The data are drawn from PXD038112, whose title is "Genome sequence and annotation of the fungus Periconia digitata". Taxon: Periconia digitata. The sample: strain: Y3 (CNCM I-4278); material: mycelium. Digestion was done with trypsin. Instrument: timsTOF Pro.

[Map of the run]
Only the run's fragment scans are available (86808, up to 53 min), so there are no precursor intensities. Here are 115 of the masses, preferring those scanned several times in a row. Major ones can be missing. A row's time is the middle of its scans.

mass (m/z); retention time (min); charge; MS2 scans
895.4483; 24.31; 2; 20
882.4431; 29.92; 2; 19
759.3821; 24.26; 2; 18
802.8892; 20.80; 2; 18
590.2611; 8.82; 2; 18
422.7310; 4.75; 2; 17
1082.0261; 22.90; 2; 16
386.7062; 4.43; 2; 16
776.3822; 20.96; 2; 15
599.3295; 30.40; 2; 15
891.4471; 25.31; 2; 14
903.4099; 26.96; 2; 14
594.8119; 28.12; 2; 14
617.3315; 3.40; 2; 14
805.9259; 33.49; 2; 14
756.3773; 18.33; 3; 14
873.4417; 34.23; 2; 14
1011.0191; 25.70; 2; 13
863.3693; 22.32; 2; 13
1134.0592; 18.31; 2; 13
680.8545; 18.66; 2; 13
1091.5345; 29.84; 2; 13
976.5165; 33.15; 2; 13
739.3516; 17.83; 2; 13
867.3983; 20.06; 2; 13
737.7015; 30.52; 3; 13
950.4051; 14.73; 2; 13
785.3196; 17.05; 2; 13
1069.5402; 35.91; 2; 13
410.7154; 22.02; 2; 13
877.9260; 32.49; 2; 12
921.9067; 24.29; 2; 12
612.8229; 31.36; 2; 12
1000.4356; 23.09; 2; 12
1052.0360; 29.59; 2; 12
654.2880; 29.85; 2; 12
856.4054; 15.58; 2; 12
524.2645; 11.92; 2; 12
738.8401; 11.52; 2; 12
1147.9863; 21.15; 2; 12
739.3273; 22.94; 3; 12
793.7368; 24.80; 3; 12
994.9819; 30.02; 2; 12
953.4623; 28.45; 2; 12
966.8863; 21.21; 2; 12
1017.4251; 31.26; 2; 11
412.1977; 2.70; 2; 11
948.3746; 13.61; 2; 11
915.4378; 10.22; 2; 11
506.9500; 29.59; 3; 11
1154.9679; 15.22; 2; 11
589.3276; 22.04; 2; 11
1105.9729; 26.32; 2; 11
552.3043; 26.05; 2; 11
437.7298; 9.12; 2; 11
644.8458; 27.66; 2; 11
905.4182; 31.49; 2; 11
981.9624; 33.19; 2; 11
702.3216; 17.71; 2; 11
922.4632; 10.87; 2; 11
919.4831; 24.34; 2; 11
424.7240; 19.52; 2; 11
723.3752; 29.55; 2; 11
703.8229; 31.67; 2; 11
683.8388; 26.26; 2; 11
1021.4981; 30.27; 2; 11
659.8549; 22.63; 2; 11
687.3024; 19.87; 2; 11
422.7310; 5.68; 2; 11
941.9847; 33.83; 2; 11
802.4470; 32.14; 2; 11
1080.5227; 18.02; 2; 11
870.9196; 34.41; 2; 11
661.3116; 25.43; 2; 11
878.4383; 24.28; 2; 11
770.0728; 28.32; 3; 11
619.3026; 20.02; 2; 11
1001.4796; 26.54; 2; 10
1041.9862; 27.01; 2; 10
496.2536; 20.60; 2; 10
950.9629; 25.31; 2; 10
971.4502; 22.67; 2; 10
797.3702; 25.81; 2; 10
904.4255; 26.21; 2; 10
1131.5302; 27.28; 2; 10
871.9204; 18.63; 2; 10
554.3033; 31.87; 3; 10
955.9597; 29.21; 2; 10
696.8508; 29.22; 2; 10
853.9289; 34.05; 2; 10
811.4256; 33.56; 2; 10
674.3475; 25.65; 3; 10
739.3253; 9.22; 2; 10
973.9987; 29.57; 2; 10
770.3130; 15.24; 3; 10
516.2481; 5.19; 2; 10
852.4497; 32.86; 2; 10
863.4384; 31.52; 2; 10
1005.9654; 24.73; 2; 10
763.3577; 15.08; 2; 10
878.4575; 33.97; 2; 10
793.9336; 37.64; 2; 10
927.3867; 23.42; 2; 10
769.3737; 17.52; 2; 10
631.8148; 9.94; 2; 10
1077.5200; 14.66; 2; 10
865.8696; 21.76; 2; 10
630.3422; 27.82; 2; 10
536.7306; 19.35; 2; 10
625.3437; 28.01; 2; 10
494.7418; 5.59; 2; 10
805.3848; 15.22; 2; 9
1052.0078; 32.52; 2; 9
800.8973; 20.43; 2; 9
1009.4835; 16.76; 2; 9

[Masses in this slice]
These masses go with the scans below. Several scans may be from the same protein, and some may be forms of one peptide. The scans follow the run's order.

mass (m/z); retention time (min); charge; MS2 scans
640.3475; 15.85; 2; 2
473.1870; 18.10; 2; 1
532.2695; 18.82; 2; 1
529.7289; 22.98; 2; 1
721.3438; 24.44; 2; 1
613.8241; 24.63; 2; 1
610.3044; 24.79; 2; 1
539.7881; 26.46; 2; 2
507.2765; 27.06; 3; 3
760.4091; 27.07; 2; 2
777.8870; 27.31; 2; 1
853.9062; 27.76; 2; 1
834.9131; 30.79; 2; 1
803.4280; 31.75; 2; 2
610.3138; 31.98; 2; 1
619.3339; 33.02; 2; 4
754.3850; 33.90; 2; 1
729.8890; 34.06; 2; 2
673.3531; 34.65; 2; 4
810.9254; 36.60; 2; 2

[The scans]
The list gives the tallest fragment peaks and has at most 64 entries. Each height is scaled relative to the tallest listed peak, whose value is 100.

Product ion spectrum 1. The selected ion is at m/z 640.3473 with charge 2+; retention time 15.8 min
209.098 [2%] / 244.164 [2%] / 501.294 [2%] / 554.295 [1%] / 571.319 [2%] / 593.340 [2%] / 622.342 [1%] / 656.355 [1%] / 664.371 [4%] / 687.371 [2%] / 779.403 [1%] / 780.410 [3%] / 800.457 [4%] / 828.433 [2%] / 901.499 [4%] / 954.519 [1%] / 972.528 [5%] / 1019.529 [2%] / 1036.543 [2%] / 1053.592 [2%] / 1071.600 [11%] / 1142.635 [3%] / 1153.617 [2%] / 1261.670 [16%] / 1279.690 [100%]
Sequence: HAVATLADVGTPK (confidence 99%)
Ions assigned:
- y2, 244.164
- y5, 501.294
- b6, 593.340
- b7, 664.371
- y7, 687.371
- b8, 779.403
- y8, 800.457
- y9, 901.499
- y10-H2O, 954.519
- y10, 972.528
- b11, 1036.543
- y11-H2O, 1053.592
- y11, 1071.600
- y12, 1142.635
- p, 1279.690

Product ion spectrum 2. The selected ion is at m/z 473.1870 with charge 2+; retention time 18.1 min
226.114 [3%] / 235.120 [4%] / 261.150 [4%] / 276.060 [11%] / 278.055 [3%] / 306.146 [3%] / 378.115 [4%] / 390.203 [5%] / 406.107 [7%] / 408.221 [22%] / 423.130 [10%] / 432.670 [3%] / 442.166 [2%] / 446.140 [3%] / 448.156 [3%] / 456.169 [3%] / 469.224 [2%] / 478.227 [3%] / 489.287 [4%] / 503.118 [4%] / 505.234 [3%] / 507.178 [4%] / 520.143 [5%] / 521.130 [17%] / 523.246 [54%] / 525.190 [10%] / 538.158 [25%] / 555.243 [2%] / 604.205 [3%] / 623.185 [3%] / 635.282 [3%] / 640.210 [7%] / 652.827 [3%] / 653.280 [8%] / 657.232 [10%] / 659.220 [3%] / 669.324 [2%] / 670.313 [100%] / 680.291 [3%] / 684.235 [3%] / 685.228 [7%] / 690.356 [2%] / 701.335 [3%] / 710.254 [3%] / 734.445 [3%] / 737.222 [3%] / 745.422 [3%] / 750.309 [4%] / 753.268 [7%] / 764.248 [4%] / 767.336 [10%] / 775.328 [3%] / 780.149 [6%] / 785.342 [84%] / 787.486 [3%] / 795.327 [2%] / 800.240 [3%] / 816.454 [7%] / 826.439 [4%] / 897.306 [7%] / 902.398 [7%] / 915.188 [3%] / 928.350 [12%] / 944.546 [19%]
Sequence: C(+57.02)DFDFNK (confidence 98%)
Ions assigned:
- y2, 261.150
- b2, 276.060
- y3, 408.221
- b3, 423.130
- y4-H2O, 505.234
- b4-H2O, 520.143
- y4, 523.246
- internal-DFDF, 525.190
- b4, 538.158
- y5-NH3, 653.280
- a5, 657.232
- y5, 670.313
- b5, 685.228
- y6-H2O, 767.336
- y6, 785.342

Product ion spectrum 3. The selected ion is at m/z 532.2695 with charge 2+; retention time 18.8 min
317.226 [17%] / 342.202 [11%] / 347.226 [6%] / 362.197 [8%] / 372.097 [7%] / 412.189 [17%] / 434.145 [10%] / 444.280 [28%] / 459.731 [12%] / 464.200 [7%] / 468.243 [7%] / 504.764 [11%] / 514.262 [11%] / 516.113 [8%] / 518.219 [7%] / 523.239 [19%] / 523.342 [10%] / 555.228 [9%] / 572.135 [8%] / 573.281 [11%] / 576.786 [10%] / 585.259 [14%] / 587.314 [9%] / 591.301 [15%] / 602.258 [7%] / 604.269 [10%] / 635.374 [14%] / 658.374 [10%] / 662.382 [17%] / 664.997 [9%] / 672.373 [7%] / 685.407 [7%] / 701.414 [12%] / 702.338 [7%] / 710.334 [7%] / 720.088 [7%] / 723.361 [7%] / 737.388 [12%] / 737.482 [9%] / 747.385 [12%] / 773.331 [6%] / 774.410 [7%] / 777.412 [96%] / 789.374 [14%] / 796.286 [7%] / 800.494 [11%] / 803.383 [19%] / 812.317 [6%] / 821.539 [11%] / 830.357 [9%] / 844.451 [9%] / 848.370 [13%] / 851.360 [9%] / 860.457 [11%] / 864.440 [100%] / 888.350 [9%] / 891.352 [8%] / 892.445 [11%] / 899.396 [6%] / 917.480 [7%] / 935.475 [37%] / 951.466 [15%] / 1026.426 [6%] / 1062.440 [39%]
Sequence: GAASDAFPISK (confidence 99%)
Ions assigned:
- y3, 347.226
- y4, 444.280
- y9-NH3++, 459.731
- y9++, 468.243
- b7-H2O, 602.258
- y6, 662.382
- y7, 777.412
- y8, 864.440
- y9, 935.475

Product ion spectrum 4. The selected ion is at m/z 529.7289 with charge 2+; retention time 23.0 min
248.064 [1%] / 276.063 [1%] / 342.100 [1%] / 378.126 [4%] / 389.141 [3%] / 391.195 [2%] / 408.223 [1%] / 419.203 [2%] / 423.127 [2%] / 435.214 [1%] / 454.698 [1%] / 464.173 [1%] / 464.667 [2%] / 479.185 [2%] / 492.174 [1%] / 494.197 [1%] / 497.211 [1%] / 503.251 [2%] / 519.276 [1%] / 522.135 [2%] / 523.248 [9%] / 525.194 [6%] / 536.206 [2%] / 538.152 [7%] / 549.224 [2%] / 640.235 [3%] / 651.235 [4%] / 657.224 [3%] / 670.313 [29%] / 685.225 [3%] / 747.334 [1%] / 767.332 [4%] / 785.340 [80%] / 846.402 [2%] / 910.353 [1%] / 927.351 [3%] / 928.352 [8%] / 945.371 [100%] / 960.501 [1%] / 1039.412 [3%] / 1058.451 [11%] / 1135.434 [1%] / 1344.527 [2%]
Relative to scan 2, this peptide measures about 113.08 Da heavier. The peaks in common include scan 2's y3, y4, y5 and y6. Moved by the same mass: that scan's b2 to 389.141 (b3 here), b3 to 536.206 (b4 here), b4 to 651.235 (b5 here).
Sequence: IC(+57.02)DFDFNK (confidence 99%)
Ions assigned:
- internal-C(+57.02)D, 276.063
- internal-DFD, 378.126
- b3, 389.141
- y3-NH3, 391.195
- y3, 408.223
- internal-C(+57.02)DF, 423.127
- y4, 523.248
- internal-DFDF, 525.194
- b4, 536.206
- b5, 651.235
- y5, 670.313
- y6-H2O, 767.332
- y6, 785.340
- y7-H2O, 927.351
- y7-NH3, 928.352
- y7, 945.371
- p, 1058.451

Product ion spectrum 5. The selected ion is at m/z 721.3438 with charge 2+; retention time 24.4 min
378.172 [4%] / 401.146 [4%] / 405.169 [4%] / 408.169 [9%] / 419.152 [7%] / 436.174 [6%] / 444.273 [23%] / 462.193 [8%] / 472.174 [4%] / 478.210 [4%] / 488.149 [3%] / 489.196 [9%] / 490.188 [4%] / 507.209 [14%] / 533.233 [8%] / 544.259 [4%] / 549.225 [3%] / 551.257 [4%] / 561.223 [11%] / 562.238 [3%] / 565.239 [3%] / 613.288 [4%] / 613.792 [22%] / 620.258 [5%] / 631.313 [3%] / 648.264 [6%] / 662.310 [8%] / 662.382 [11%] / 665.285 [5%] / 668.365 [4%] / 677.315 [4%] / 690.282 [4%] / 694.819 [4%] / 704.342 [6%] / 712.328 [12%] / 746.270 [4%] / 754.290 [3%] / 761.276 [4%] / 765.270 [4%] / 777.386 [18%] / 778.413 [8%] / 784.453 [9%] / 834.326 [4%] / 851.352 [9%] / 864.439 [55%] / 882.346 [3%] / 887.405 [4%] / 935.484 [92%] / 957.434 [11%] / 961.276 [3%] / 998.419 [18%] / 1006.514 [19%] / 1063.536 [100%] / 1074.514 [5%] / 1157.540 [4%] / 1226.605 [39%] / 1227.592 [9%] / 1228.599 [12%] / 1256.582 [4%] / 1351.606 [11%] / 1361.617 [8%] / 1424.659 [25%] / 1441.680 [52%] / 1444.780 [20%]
Compared with scan 3, the neutral mass is about 378.15 Da heavier. Recurring here: scan 3's y4, y6, y8 and y9.
Sequence: TNYGAASDAFPISK (confidence 98%)
Ions assigned:
- b4-NH3, 419.152
- b4, 436.174
- y4, 444.273
- b5-NH3, 490.188
- b5, 507.209
- b6-NH3, 561.223
- y12++, 613.792
- b7-NH3, 648.264
- y13-NH3++, 662.310
- y6, 662.382
- b7, 665.285
- p-H2O++, 712.328
- b9-NH3, 834.326
- b9, 851.352
- y8, 864.439
- y9, 935.484
- b10, 998.419
- y10, 1006.514
- y11, 1063.536
- y12, 1226.605
- p, 1441.680

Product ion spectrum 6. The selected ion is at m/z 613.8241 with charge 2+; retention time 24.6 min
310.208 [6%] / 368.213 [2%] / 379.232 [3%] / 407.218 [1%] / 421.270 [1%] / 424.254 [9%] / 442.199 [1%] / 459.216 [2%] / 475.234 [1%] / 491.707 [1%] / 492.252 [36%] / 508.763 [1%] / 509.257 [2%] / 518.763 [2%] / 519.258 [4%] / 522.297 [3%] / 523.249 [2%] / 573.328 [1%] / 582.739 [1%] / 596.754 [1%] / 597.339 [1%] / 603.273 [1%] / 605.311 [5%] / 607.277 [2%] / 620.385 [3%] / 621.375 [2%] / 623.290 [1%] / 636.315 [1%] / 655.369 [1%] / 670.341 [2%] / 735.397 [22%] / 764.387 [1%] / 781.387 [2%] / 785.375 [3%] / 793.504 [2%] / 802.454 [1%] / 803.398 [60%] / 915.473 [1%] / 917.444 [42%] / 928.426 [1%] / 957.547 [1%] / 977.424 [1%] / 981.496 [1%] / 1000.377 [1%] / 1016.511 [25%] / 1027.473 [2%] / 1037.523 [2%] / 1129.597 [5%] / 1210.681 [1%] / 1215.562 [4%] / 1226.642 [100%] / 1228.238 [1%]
Sequence: PLVNPVDPGYR (confidence 99%)
Ions assigned:
- b3, 310.208
- b4, 424.254
- y4-NH3, 475.234
- y4, 492.252
- y9++, 508.763
- p-NH3++, 605.311
- y5, 607.277
- b6, 620.385
- b7, 735.397
- y7, 803.398
- y8, 917.444
- y9, 1016.511
- y10, 1129.597
- p, 1226.642

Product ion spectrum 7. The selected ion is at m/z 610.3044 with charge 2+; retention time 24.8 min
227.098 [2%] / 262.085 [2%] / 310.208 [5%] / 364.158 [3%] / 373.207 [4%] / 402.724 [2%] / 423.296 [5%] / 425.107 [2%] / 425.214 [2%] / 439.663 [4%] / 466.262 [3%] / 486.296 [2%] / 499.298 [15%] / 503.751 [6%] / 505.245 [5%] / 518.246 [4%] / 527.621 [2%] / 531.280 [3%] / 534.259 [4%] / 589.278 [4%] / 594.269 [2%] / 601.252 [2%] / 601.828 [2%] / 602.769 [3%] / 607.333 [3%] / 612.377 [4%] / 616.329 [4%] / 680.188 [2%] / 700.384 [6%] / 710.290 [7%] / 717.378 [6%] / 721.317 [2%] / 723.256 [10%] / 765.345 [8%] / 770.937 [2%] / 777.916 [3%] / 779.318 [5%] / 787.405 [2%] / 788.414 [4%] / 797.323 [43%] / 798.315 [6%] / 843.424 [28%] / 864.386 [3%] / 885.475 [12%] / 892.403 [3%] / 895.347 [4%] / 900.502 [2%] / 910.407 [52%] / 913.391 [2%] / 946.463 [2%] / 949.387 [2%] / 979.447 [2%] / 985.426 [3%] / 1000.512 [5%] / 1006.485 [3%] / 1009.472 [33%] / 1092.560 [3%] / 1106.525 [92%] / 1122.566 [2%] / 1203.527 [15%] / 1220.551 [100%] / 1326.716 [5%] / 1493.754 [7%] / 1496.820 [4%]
Sequence: IPVISSMGAGC(+57.02)K (confidence 99%)
Ions assigned:
- b3, 310.208
- y3, 364.158
- b4, 423.296
- y10++, 505.245
- y7, 710.290
- y8-H2O, 779.318
- y8, 797.323
- y9-H2O, 892.403
- y9, 910.407
- y10, 1009.472
- y11, 1106.525

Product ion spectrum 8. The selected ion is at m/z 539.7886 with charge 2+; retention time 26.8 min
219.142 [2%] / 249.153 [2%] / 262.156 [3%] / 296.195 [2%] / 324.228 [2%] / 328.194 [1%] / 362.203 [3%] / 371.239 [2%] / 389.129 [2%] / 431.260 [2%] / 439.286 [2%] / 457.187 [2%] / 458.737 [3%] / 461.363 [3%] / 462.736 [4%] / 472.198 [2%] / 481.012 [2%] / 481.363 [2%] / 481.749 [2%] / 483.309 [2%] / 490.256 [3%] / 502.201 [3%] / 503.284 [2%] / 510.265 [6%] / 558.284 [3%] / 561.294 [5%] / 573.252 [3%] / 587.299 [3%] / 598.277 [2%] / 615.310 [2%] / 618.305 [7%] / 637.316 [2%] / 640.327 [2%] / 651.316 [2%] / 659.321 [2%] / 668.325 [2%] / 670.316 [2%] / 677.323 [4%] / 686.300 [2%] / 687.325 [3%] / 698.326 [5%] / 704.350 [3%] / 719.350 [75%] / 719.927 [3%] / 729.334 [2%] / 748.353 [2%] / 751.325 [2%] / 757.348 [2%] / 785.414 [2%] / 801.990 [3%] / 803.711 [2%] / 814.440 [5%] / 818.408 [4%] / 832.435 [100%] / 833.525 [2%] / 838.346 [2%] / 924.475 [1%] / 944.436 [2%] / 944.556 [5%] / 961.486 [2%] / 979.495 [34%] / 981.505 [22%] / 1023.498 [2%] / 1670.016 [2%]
Sequence: VFLTDDGLAK (confidence 99%)
Ions assigned:
- internal-FLT, 362.203
- internal-TDDG, 389.129
- y9-NH3++, 481.749
- y9++, 490.256
- y5, 503.284
- b5-H2O, 558.284
- y6, 618.305
- y7, 719.350
- b7, 748.353
- y8, 832.435
- y9-H2O, 961.486
- y9, 979.495

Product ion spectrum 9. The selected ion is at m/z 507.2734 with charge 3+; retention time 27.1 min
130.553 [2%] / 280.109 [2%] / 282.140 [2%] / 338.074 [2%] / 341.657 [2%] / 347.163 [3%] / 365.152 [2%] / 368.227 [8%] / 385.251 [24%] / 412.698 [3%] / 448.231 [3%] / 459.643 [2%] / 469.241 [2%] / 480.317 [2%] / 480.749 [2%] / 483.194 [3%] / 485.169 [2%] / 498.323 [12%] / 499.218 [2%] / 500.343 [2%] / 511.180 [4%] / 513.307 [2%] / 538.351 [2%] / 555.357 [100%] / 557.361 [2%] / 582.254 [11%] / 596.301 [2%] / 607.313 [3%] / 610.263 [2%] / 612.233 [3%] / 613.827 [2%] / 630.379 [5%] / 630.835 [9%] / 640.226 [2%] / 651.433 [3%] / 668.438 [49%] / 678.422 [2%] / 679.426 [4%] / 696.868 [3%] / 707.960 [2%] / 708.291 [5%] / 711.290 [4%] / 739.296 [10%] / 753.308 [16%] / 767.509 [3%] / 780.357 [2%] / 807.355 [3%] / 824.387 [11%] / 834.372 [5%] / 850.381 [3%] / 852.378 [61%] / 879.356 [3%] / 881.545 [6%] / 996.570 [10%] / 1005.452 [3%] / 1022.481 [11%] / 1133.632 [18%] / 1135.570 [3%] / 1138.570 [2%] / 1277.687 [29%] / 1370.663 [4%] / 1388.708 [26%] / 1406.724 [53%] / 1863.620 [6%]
Sequence: IEGSHDNVIGLPLR (confidence 99%)
Ions assigned:
- b3-H2O, 282.140
- y3-NH3, 368.227
- y3, 385.251
- y5, 555.357
- y12-NH3++, 630.835
- y6, 668.438
- b7, 753.308
- y7, 767.509
- a8, 824.387
- b8-H2O, 834.372
- b8, 852.378
- y8, 881.545
- y9, 996.570
- b10-NH3, 1005.452
- b10, 1022.481
- y10, 1133.632
- b11, 1135.570
- y12, 1277.687
- y13-H2O, 1388.708
- y13, 1406.724

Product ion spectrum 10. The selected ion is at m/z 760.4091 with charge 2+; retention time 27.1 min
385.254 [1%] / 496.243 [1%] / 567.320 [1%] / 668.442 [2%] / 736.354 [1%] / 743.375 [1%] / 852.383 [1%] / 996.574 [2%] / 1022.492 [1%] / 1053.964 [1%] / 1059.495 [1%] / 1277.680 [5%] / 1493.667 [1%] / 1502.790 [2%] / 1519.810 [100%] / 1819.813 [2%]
Same neutral mass as scan 9, in a different charge state and at about the same time. The peaks in common include that scan's b8, b10, y3, y6, y9 and y12.
Sequence: IEGSHDNVIGLPLR (confidence 90%)
Ions assigned:
- y3, 385.254
- y10++, 567.320
- y6, 668.442
- b8, 852.383
- y9, 996.574
- b10, 1022.492
- y12, 1277.680
- p, 1519.810

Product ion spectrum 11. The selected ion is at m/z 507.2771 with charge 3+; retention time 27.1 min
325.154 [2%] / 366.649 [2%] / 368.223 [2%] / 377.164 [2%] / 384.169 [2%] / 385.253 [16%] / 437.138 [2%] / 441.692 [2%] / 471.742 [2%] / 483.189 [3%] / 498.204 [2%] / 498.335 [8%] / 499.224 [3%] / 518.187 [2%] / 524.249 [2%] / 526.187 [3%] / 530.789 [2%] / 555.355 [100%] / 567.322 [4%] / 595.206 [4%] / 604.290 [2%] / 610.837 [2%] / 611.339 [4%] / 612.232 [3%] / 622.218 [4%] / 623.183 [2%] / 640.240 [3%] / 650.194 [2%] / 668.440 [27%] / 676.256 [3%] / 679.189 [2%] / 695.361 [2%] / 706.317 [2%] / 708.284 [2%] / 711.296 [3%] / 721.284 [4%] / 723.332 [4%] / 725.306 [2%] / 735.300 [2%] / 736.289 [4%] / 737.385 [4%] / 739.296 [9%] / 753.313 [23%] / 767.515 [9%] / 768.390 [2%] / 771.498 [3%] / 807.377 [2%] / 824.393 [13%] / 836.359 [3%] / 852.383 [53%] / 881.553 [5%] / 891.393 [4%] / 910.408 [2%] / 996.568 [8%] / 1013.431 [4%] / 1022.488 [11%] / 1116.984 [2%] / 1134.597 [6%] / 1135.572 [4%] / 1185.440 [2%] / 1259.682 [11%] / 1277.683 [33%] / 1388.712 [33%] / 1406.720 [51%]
The same neutral mass as scan 10, at another charge and at about the same time. Shared peaks include scan 10's b8, b10, y3, y6, y9, y10++ and y12.
Sequence: IEGSHDNVIGLPLR (confidence 99%)
Ions assigned:
- y3-NH3, 368.223
- b7++, 377.164
- y3, 385.253
- y4, 498.335
- b5, 524.249
- y5, 555.355
- y10++, 567.322
- y11++, 610.837
- y6, 668.440
- y13-NH3++, 695.361
- b7-H2O, 735.300
- b7-NH3, 736.289
- b7, 753.313
- y7, 767.515
- b8, 852.383
- y8, 881.553
- y9, 996.568
- b10, 1022.488
- b11, 1135.572
- y12-H2O, 1259.682
- y12, 1277.683
- y13-H2O, 1388.712
- y13, 1406.720

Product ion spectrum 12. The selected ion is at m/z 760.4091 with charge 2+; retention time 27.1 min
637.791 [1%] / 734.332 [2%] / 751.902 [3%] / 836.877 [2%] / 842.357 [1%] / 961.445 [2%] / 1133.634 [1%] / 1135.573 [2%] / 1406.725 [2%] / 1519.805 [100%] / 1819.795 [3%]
The same neutral mass as scan 9, in a different charge state and at about the same time. The peaks in common include scan 9's b11, y10 and y13.
Sequence: IEGSHDNVIGLPLR (confidence 60%)
Ions assigned:
- p-NH3++, 751.902
- y10, 1133.634
- b11, 1135.573
- y13, 1406.725

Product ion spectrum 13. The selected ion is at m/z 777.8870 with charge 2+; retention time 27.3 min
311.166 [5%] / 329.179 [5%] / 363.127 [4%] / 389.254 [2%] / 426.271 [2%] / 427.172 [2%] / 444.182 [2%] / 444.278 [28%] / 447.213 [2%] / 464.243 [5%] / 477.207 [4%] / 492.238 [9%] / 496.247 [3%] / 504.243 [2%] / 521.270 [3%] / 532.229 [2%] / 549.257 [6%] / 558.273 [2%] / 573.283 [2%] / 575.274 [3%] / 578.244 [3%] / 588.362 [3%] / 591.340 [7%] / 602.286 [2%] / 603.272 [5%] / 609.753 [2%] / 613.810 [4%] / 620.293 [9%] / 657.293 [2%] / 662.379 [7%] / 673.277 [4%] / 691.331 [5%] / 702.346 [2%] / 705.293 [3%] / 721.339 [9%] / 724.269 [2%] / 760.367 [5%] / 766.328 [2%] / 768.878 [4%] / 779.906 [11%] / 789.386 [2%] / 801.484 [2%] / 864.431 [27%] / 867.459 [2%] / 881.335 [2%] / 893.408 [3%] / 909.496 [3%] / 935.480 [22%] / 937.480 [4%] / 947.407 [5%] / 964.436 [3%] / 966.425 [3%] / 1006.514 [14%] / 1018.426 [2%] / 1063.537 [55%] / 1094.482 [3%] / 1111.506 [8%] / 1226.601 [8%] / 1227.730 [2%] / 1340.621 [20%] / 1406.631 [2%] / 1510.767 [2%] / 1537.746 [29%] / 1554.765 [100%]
Compared with scan 5, this peptide measures about 113.09 Da heavier. Shared peaks include that scan's y4, y6, y8, y9, y10, y11 and y12. Shifted by that mass: that scan's b4 to 549.257 (b5 here), b5 to 620.293 (b6 here), b9 to 964.436 (b10 here), b10 to 1111.506 (b11 here).
Sequence: LTNYGAASDAFPISK (confidence 99%)
Ions assigned:
- b3-H2O, 311.166
- b3, 329.179
- y4-H2O, 426.271
- y4, 444.278
- a4, 464.243
- b4, 492.238
- a5, 521.270
- b5-NH3, 532.229
- b5, 549.257
- y5, 591.340
- b6-H2O, 602.286
- b6-NH3, 603.272
- y12++, 613.810
- b6, 620.293
- y6, 662.379
- b7, 691.331
- y14++, 721.339
- b8-H2O, 760.367
- p-H2O++, 768.878
- y8, 864.431
- b9, 893.408
- y9, 935.480
- b10-NH3, 947.407
- b10, 964.436
- y10, 1006.514
- y11, 1063.537
- b11-NH3, 1094.482
- b11, 1111.506
- y12, 1226.601
- y13, 1340.621
- p, 1554.765

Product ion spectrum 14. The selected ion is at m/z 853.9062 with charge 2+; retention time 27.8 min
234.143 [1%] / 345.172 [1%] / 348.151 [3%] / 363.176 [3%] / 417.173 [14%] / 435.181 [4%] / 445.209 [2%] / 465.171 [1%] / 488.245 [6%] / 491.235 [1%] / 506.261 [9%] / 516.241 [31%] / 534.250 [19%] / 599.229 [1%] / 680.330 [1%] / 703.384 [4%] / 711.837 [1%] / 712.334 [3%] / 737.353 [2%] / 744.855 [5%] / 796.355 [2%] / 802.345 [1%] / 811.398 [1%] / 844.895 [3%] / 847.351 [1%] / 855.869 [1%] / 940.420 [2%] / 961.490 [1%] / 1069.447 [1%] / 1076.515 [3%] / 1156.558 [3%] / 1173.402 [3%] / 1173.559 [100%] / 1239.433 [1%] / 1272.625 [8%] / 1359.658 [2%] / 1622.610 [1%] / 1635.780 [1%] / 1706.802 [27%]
Sequence: AFESVPDEEQIVESK (confidence 99%)
Ions assigned:
- y2, 234.143
- y3-H2O, 345.172
- b3, 348.151
- b4-H2O, 417.173
- b4, 435.181
- a5, 506.261
- b5-H2O, 516.241
- b5, 534.250
- internal-PDEEQ, 599.229
- y12++, 680.330
- y13++, 744.855
- p-H2O++, 844.895
- y8, 961.490
- y9, 1076.515
- y10-NH3, 1156.558
- y10, 1173.559
- y11, 1272.625
- y12, 1359.658
- y14, 1635.780
- p, 1706.802

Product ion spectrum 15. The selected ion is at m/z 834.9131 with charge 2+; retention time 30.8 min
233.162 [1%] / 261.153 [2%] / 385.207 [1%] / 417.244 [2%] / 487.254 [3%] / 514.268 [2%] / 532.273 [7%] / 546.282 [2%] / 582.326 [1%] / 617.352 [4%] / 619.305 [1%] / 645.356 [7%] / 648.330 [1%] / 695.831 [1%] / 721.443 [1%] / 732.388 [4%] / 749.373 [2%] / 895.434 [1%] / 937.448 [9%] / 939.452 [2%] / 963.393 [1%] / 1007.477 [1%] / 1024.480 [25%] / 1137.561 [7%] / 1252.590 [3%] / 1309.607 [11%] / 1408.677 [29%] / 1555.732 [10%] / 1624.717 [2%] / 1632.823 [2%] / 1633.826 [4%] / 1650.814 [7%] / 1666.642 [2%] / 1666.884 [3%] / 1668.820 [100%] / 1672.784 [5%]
Sequence: IFVGDISTSTDDALSK (confidence 99%)
Ions assigned:
- a2, 233.162
- internal-VGDI, 385.207
- b4, 417.244
- b5-H2O, 514.268
- b5, 532.273
- b6, 645.356
- y6, 648.330
- y14-H2O++, 695.831
- b7, 732.388
- y7, 749.373
- y9, 937.448
- y10, 1024.480
- y11, 1137.561
- y12, 1252.590
- y13, 1309.607
- y14, 1408.677
- y15, 1555.732
- p, 1668.820

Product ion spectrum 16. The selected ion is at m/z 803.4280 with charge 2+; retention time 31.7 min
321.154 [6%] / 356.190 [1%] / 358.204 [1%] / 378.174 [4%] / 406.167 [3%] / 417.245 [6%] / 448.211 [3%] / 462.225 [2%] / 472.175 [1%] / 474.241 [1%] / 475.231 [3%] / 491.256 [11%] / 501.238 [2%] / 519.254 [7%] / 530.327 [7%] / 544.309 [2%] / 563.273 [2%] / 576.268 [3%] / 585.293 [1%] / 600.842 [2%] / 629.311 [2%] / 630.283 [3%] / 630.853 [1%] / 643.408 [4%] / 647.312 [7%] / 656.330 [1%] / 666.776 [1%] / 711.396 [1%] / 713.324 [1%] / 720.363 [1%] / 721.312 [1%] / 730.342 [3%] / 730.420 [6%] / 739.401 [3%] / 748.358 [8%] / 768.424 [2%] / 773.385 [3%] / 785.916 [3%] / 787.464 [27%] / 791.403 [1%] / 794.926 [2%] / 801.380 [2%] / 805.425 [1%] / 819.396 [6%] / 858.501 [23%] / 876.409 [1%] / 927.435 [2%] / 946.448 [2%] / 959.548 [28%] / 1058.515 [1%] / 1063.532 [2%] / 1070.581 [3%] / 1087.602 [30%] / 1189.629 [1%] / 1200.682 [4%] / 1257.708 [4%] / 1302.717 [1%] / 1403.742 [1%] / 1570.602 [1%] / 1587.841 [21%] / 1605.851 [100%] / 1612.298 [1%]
Sequence: AGGYGLQTAGSILIER (confidence 99%)
Ions assigned:
- a5, 378.174
- b5, 406.167
- y3, 417.245
- a6, 491.256
- b6-H2O, 501.238
- b6, 519.254
- y4, 530.327
- y10++, 544.309
- y11++, 600.842
- b7-H2O, 629.311
- b7-NH3, 630.283
- y5, 643.408
- b7, 647.312
- a8, 720.363
- b8-H2O, 730.342
- y14++, 739.401
- b8, 748.358
- y7, 787.464
- a9, 791.403
- p-NH3++, 794.926
- b9-H2O, 801.380
- b9, 819.396
- y8, 858.501
- b10, 876.409
- y9, 959.548
- b12-H2O, 1058.515
- y10-NH3, 1070.581
- y10, 1087.602
- b13, 1189.629
- y11, 1200.682
- y12, 1257.708
- b14, 1302.717
- y13-NH3, 1403.742
- p, 1605.851

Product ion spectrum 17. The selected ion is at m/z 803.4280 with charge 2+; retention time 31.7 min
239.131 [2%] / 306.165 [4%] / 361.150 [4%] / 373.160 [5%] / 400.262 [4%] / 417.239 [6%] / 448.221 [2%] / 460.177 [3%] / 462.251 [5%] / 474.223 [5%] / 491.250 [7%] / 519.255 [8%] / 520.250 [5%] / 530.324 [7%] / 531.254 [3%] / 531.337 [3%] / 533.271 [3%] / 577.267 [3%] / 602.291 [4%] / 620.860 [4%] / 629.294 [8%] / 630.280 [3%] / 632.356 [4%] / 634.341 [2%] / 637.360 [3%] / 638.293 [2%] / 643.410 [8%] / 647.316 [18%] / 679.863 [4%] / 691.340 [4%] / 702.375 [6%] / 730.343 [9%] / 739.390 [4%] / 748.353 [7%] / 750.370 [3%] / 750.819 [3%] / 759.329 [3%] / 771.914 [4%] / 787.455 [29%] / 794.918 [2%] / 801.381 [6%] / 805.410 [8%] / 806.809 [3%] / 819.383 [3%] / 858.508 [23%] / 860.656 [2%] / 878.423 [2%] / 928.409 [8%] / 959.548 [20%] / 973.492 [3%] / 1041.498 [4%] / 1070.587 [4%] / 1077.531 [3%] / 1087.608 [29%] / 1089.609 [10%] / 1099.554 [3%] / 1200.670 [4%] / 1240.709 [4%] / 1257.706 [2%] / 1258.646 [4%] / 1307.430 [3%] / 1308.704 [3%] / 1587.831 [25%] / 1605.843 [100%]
Same precursor as scan 16 and at about the same time. Recurring here: scan 16's y5, y7, y8, y9, y10, y11, y12 and y14++.
Sequence: AGGYGLQTAGSILIER (confidence 99%)
Ions assigned:
- y3, 417.239
- b6, 519.255
- y4, 530.324
- y12-NH3++, 620.860
- b7-H2O, 629.294
- b7-NH3, 630.280
- y5, 643.410
- b7, 647.316
- y13-NH3++, 702.375
- b8-H2O, 730.343
- y14++, 739.390
- b8, 748.353
- y7, 787.455
- p-NH3++, 794.918
- b9-H2O, 801.381
- b9, 819.383
- y8, 858.508
- y9, 959.548
- y10-NH3, 1070.587
- y10, 1087.608
- y11, 1200.670
- y12-NH3, 1240.709
- y12, 1257.706
- p, 1605.843

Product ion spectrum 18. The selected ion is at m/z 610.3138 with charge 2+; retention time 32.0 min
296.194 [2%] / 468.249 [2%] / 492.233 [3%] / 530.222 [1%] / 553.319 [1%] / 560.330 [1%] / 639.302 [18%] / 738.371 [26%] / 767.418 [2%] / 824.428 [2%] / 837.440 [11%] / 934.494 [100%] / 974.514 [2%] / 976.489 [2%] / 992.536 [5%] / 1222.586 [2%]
Sequence: DGIPVVFSTER (confidence 99%)
Ions assigned:
- internal-PVV, 296.194
- y4, 492.233
- y5, 639.302
- y6, 738.371
- y7, 837.440
- y8, 934.494

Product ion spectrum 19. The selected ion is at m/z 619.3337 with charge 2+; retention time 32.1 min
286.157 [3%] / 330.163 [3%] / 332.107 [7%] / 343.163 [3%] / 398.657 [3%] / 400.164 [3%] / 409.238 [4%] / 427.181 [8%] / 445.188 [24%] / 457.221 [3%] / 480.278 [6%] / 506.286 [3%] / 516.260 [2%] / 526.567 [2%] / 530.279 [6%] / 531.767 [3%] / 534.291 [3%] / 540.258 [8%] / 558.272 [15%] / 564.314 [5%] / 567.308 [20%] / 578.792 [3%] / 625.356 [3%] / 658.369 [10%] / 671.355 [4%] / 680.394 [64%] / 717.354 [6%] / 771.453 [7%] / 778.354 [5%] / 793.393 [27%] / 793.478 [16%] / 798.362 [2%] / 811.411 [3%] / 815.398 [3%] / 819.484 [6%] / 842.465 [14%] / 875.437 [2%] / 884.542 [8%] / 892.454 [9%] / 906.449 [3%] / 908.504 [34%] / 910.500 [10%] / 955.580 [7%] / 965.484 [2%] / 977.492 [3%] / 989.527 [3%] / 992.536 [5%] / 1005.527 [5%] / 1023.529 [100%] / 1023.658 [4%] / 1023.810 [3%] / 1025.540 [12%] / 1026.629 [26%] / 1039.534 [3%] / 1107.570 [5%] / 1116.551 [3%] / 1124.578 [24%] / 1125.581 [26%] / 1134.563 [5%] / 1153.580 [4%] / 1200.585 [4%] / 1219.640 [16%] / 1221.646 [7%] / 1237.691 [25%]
Sequence: LTDDIISAYVK (confidence 99%)
Ions assigned:
- b3, 330.163
- internal-TDD, 332.107
- y3, 409.238
- b4-H2O, 427.181
- b4, 445.188
- y4, 480.278
- a5, 530.279
- b5-H2O, 540.258
- b5, 558.272
- y5, 567.308
- b6, 671.355
- y6, 680.394
- y7, 793.478
- b8-H2O, 811.411
- y8, 908.504
- y9-H2O, 1005.527
- y9, 1023.529
- y10, 1124.578
- y10 isotope, 1125.581

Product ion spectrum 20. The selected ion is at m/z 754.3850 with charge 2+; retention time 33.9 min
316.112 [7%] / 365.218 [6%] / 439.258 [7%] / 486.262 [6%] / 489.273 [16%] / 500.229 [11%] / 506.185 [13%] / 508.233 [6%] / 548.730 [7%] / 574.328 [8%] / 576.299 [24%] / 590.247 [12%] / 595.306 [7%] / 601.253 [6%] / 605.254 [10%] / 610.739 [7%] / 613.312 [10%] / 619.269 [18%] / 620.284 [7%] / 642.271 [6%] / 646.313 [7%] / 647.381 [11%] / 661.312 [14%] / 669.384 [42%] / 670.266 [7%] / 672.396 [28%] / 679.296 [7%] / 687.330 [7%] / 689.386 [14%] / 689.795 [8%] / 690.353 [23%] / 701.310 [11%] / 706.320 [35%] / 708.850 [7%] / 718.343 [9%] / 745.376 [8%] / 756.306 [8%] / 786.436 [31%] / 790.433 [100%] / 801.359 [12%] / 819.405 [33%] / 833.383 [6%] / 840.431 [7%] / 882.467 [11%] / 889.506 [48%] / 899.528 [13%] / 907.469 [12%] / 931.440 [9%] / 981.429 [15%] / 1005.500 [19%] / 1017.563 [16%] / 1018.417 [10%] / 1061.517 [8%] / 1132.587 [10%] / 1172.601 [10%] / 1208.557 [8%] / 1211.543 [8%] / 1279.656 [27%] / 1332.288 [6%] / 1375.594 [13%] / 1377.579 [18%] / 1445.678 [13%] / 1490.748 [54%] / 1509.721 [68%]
Sequence: IDFDQVTLSSLNR (confidence 99%)
Ions assigned:
- y4, 489.273
- internal-DFDQ, 506.185
- y5, 576.299
- b5-H2O, 601.253
- b5, 619.269
- y6, 689.386
- b6-NH3, 701.310
- b6, 718.343
- p-H2O++, 745.376
- y7, 790.433
- b7-H2O, 801.359
- y8, 889.506
- y9, 1017.563
- y10, 1132.587
- y11, 1279.656

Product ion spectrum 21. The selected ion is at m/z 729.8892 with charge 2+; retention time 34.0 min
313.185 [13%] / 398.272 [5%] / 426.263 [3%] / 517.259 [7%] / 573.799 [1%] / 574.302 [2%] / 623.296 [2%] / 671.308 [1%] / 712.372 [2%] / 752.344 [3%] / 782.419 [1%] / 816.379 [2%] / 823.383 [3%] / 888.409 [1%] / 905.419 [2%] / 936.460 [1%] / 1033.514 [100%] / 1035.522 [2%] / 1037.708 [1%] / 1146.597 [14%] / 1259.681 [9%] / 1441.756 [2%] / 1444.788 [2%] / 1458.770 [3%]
Sequence: AQLLPLAEEEFAK (confidence 99%)
Ions assigned:
- b3, 313.185
- a4, 398.272
- b4, 426.263
- y9++, 517.259
- y10++, 573.799
- y5, 623.296
- y6, 752.344
- y7, 823.383
- y8, 936.460
- y9, 1033.514
- y10, 1146.597
- y11, 1259.681
- p, 1458.770

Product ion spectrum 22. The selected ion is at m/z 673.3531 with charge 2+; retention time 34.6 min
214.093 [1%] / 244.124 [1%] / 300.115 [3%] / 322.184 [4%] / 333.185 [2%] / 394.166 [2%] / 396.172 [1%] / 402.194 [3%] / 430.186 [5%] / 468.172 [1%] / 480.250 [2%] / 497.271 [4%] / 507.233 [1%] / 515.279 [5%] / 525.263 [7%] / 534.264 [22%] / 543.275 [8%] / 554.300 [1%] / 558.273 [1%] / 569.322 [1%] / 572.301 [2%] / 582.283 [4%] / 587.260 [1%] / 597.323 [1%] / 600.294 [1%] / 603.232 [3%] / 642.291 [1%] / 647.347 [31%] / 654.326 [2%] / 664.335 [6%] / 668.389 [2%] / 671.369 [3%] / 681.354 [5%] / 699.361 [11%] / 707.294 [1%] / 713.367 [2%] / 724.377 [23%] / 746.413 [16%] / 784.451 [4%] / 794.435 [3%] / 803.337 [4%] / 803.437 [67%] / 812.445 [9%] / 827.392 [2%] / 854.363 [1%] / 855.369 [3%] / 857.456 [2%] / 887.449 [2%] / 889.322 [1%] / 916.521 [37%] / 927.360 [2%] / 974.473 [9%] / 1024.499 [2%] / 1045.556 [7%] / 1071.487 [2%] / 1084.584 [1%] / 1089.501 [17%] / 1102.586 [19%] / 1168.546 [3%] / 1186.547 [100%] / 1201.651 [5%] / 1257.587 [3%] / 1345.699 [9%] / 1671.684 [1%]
Sequence: GSVGELGVLPDFR (confidence 99%)
Ions assigned:
- b3, 244.124
- y2, 322.184
- a5, 402.194
- b5, 430.186
- a6, 515.279
- b6-H2O, 525.263
- y4, 534.264
- b6, 543.275
- a7, 572.301
- b7-H2O, 582.283
- b7, 600.294
- y5, 647.347
- a8, 671.369
- b8-H2O, 681.354
- b8, 699.361
- y6, 746.413
- a9, 784.451
- b9-H2O, 794.435
- y7, 803.437
- b9, 812.445
- y8, 916.521
- y9, 1045.556
- y10-H2O, 1084.584
- y10, 1102.586
- y11, 1201.651
- p, 1345.699
Probable co-eluting peptide: SAPDSYPFFWK (2+), giving y5 724.377, y7 974.473, y8 1089.501, y9 1186.547, y10 1257.587

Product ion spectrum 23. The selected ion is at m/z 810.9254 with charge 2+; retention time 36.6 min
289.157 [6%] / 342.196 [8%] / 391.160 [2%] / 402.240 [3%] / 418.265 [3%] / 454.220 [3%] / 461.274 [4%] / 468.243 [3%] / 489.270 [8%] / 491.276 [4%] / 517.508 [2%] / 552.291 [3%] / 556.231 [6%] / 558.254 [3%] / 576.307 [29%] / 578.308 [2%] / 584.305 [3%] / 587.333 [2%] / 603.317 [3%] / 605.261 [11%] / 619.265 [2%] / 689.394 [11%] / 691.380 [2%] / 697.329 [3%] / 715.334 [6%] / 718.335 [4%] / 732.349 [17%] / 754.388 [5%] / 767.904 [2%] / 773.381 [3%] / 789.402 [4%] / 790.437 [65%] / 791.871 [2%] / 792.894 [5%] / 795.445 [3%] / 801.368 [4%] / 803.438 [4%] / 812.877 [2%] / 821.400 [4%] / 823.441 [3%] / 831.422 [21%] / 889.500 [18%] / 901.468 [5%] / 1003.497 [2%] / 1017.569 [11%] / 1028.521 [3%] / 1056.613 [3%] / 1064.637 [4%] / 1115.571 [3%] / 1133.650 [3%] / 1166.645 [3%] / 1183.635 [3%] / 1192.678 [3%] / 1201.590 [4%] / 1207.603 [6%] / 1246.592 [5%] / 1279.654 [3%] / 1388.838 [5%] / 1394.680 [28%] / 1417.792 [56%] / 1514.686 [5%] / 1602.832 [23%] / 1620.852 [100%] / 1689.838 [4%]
Against scan 20, this peptide measures about 113.08 Da heavier. Recurring here: scan 20's y5, y6, y7, y8, y9 and y11. Shifted by that mass: scan 20's b5 to 732.349 (b6 here), b6 to 831.422 (b7 here).
Sequence: LIDFDQVTLSSLNR (confidence 99%)
Ions assigned:
- y2, 289.157
- b3, 342.196
- internal-FDQ, 391.160
- y3, 402.240
- a4, 461.274
- b4, 489.270
- y5, 576.307
- y6, 689.394
- b6-NH3, 715.334
- b6, 732.349
- y13++, 754.388
- y7, 790.437
- b7, 831.422
- y8, 889.500
- y9, 1017.569
- b9-NH3, 1028.521
- b10-NH3, 1115.571
- b11-H2O, 1201.590
- y11, 1279.654
- y12, 1394.680
- p, 1620.852

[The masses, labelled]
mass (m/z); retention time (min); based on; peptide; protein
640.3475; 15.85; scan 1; HAVATLADVGTPK; THIF-type NAD/FAD binding fold domain-containing protein (A0A9W4UHQ6)
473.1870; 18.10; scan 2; C(+57.02)DFDFNK; Histone-binding protein RBBP4-like N-terminal domain-containing protein (A0A9W4U797)
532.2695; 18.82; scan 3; GAASDAFPISK; THIF-type NAD/FAD binding fold domain-containing protein (A0A9W4UHQ6)
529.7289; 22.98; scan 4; IC(+57.02)DFDFNK; Histone-binding protein RBBP4-like N-terminal domain-containing protein (A0A9W4U797)
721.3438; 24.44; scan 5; TNYGAASDAFPISK; THIF-type NAD/FAD binding fold domain-containing protein (A0A9W4UHQ6)
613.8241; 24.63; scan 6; PLVNPVDPGYR; Maf-like protein (A0A9W4UPU0)
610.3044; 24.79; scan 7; IPVISSMGAGC(+57.02)K; THIF-type NAD/FAD binding fold domain-containing protein (A0A9W4UHQ6)
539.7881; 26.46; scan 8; VFLTDDGLAK; THIF-type NAD/FAD binding fold domain-containing protein (A0A9W4UHQ6)
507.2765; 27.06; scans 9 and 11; IEGSHDNVIGLPLR; Maf-like protein (A0A9W4UPU0)
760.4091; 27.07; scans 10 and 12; IEGSHDNVIGLPLR; Maf-like protein (A0A9W4UPU0)
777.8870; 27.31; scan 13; LTNYGAASDAFPISK; THIF-type NAD/FAD binding fold domain-containing protein (A0A9W4UHQ6)
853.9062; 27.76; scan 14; AFESVPDEEQIVESK; Histone-binding protein RBBP4-like N-terminal domain-containing protein (A0A9W4U797)
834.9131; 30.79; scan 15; IFVGDISTSTDDALSK; THIF-type NAD/FAD binding fold domain-containing protein (A0A9W4UHQ6)
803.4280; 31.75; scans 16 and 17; AGGYGLQTAGSILIER; Maf-like protein (A0A9W4UPU0)
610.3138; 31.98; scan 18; DGIPVVFSTER; THIF-type NAD/FAD binding fold domain-containing protein (A0A9W4UHQ6)
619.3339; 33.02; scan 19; LTDDIISAYVK; Maf-like protein (A0A9W4UPU0)
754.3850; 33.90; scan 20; IDFDQVTLSSLNR; THIF-type NAD/FAD binding fold domain-containing protein (A0A9W4UHQ6)
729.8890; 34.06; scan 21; AQLLPLAEEEFAK; THIF-type NAD/FAD binding fold domain-containing protein (A0A9W4UHQ6)
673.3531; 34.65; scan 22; GSVGELGVLPDFR; THIF-type NAD/FAD binding fold domain-containing protein (A0A9W4UHQ6)
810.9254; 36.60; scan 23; LIDFDQVTLSSLNR; THIF-type NAD/FAD binding fold domain-containing protein (A0A9W4UHQ6)

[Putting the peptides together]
- Scans 1, 3, 5, 7, 8, 13, 15, 18, 20, 21, 22 and 23: 12 peptides of THIF-type NAD/FAD binding fold domain-containing protein (PDIGIT_LOCUS7589, A0A9W4UHQ6). These scans cover residues 62-76, 107-116, 148-174, 240-251, 257-272, 285-295 and 301-326 of its 502 residues.
- Scans 2, 4 and 14: 3 peptides of Histone-binding protein RBBP4-like N-terminal domain-containing protein (PDIGIT_LOCUS2693, A0A9W4U797). These scans cover residues 59-73 and 437-444 of its 573 residues.
- Scans 6, 9, 10, 11, 16, 17 and 19: 4 peptides of Maf-like protein (PDIGIT_LOCUS12406, A0A9W4UPU0). These scans cover residues 155-165, 181-191 and 199-228 of its 259 residues. Scan 12 may belong here too.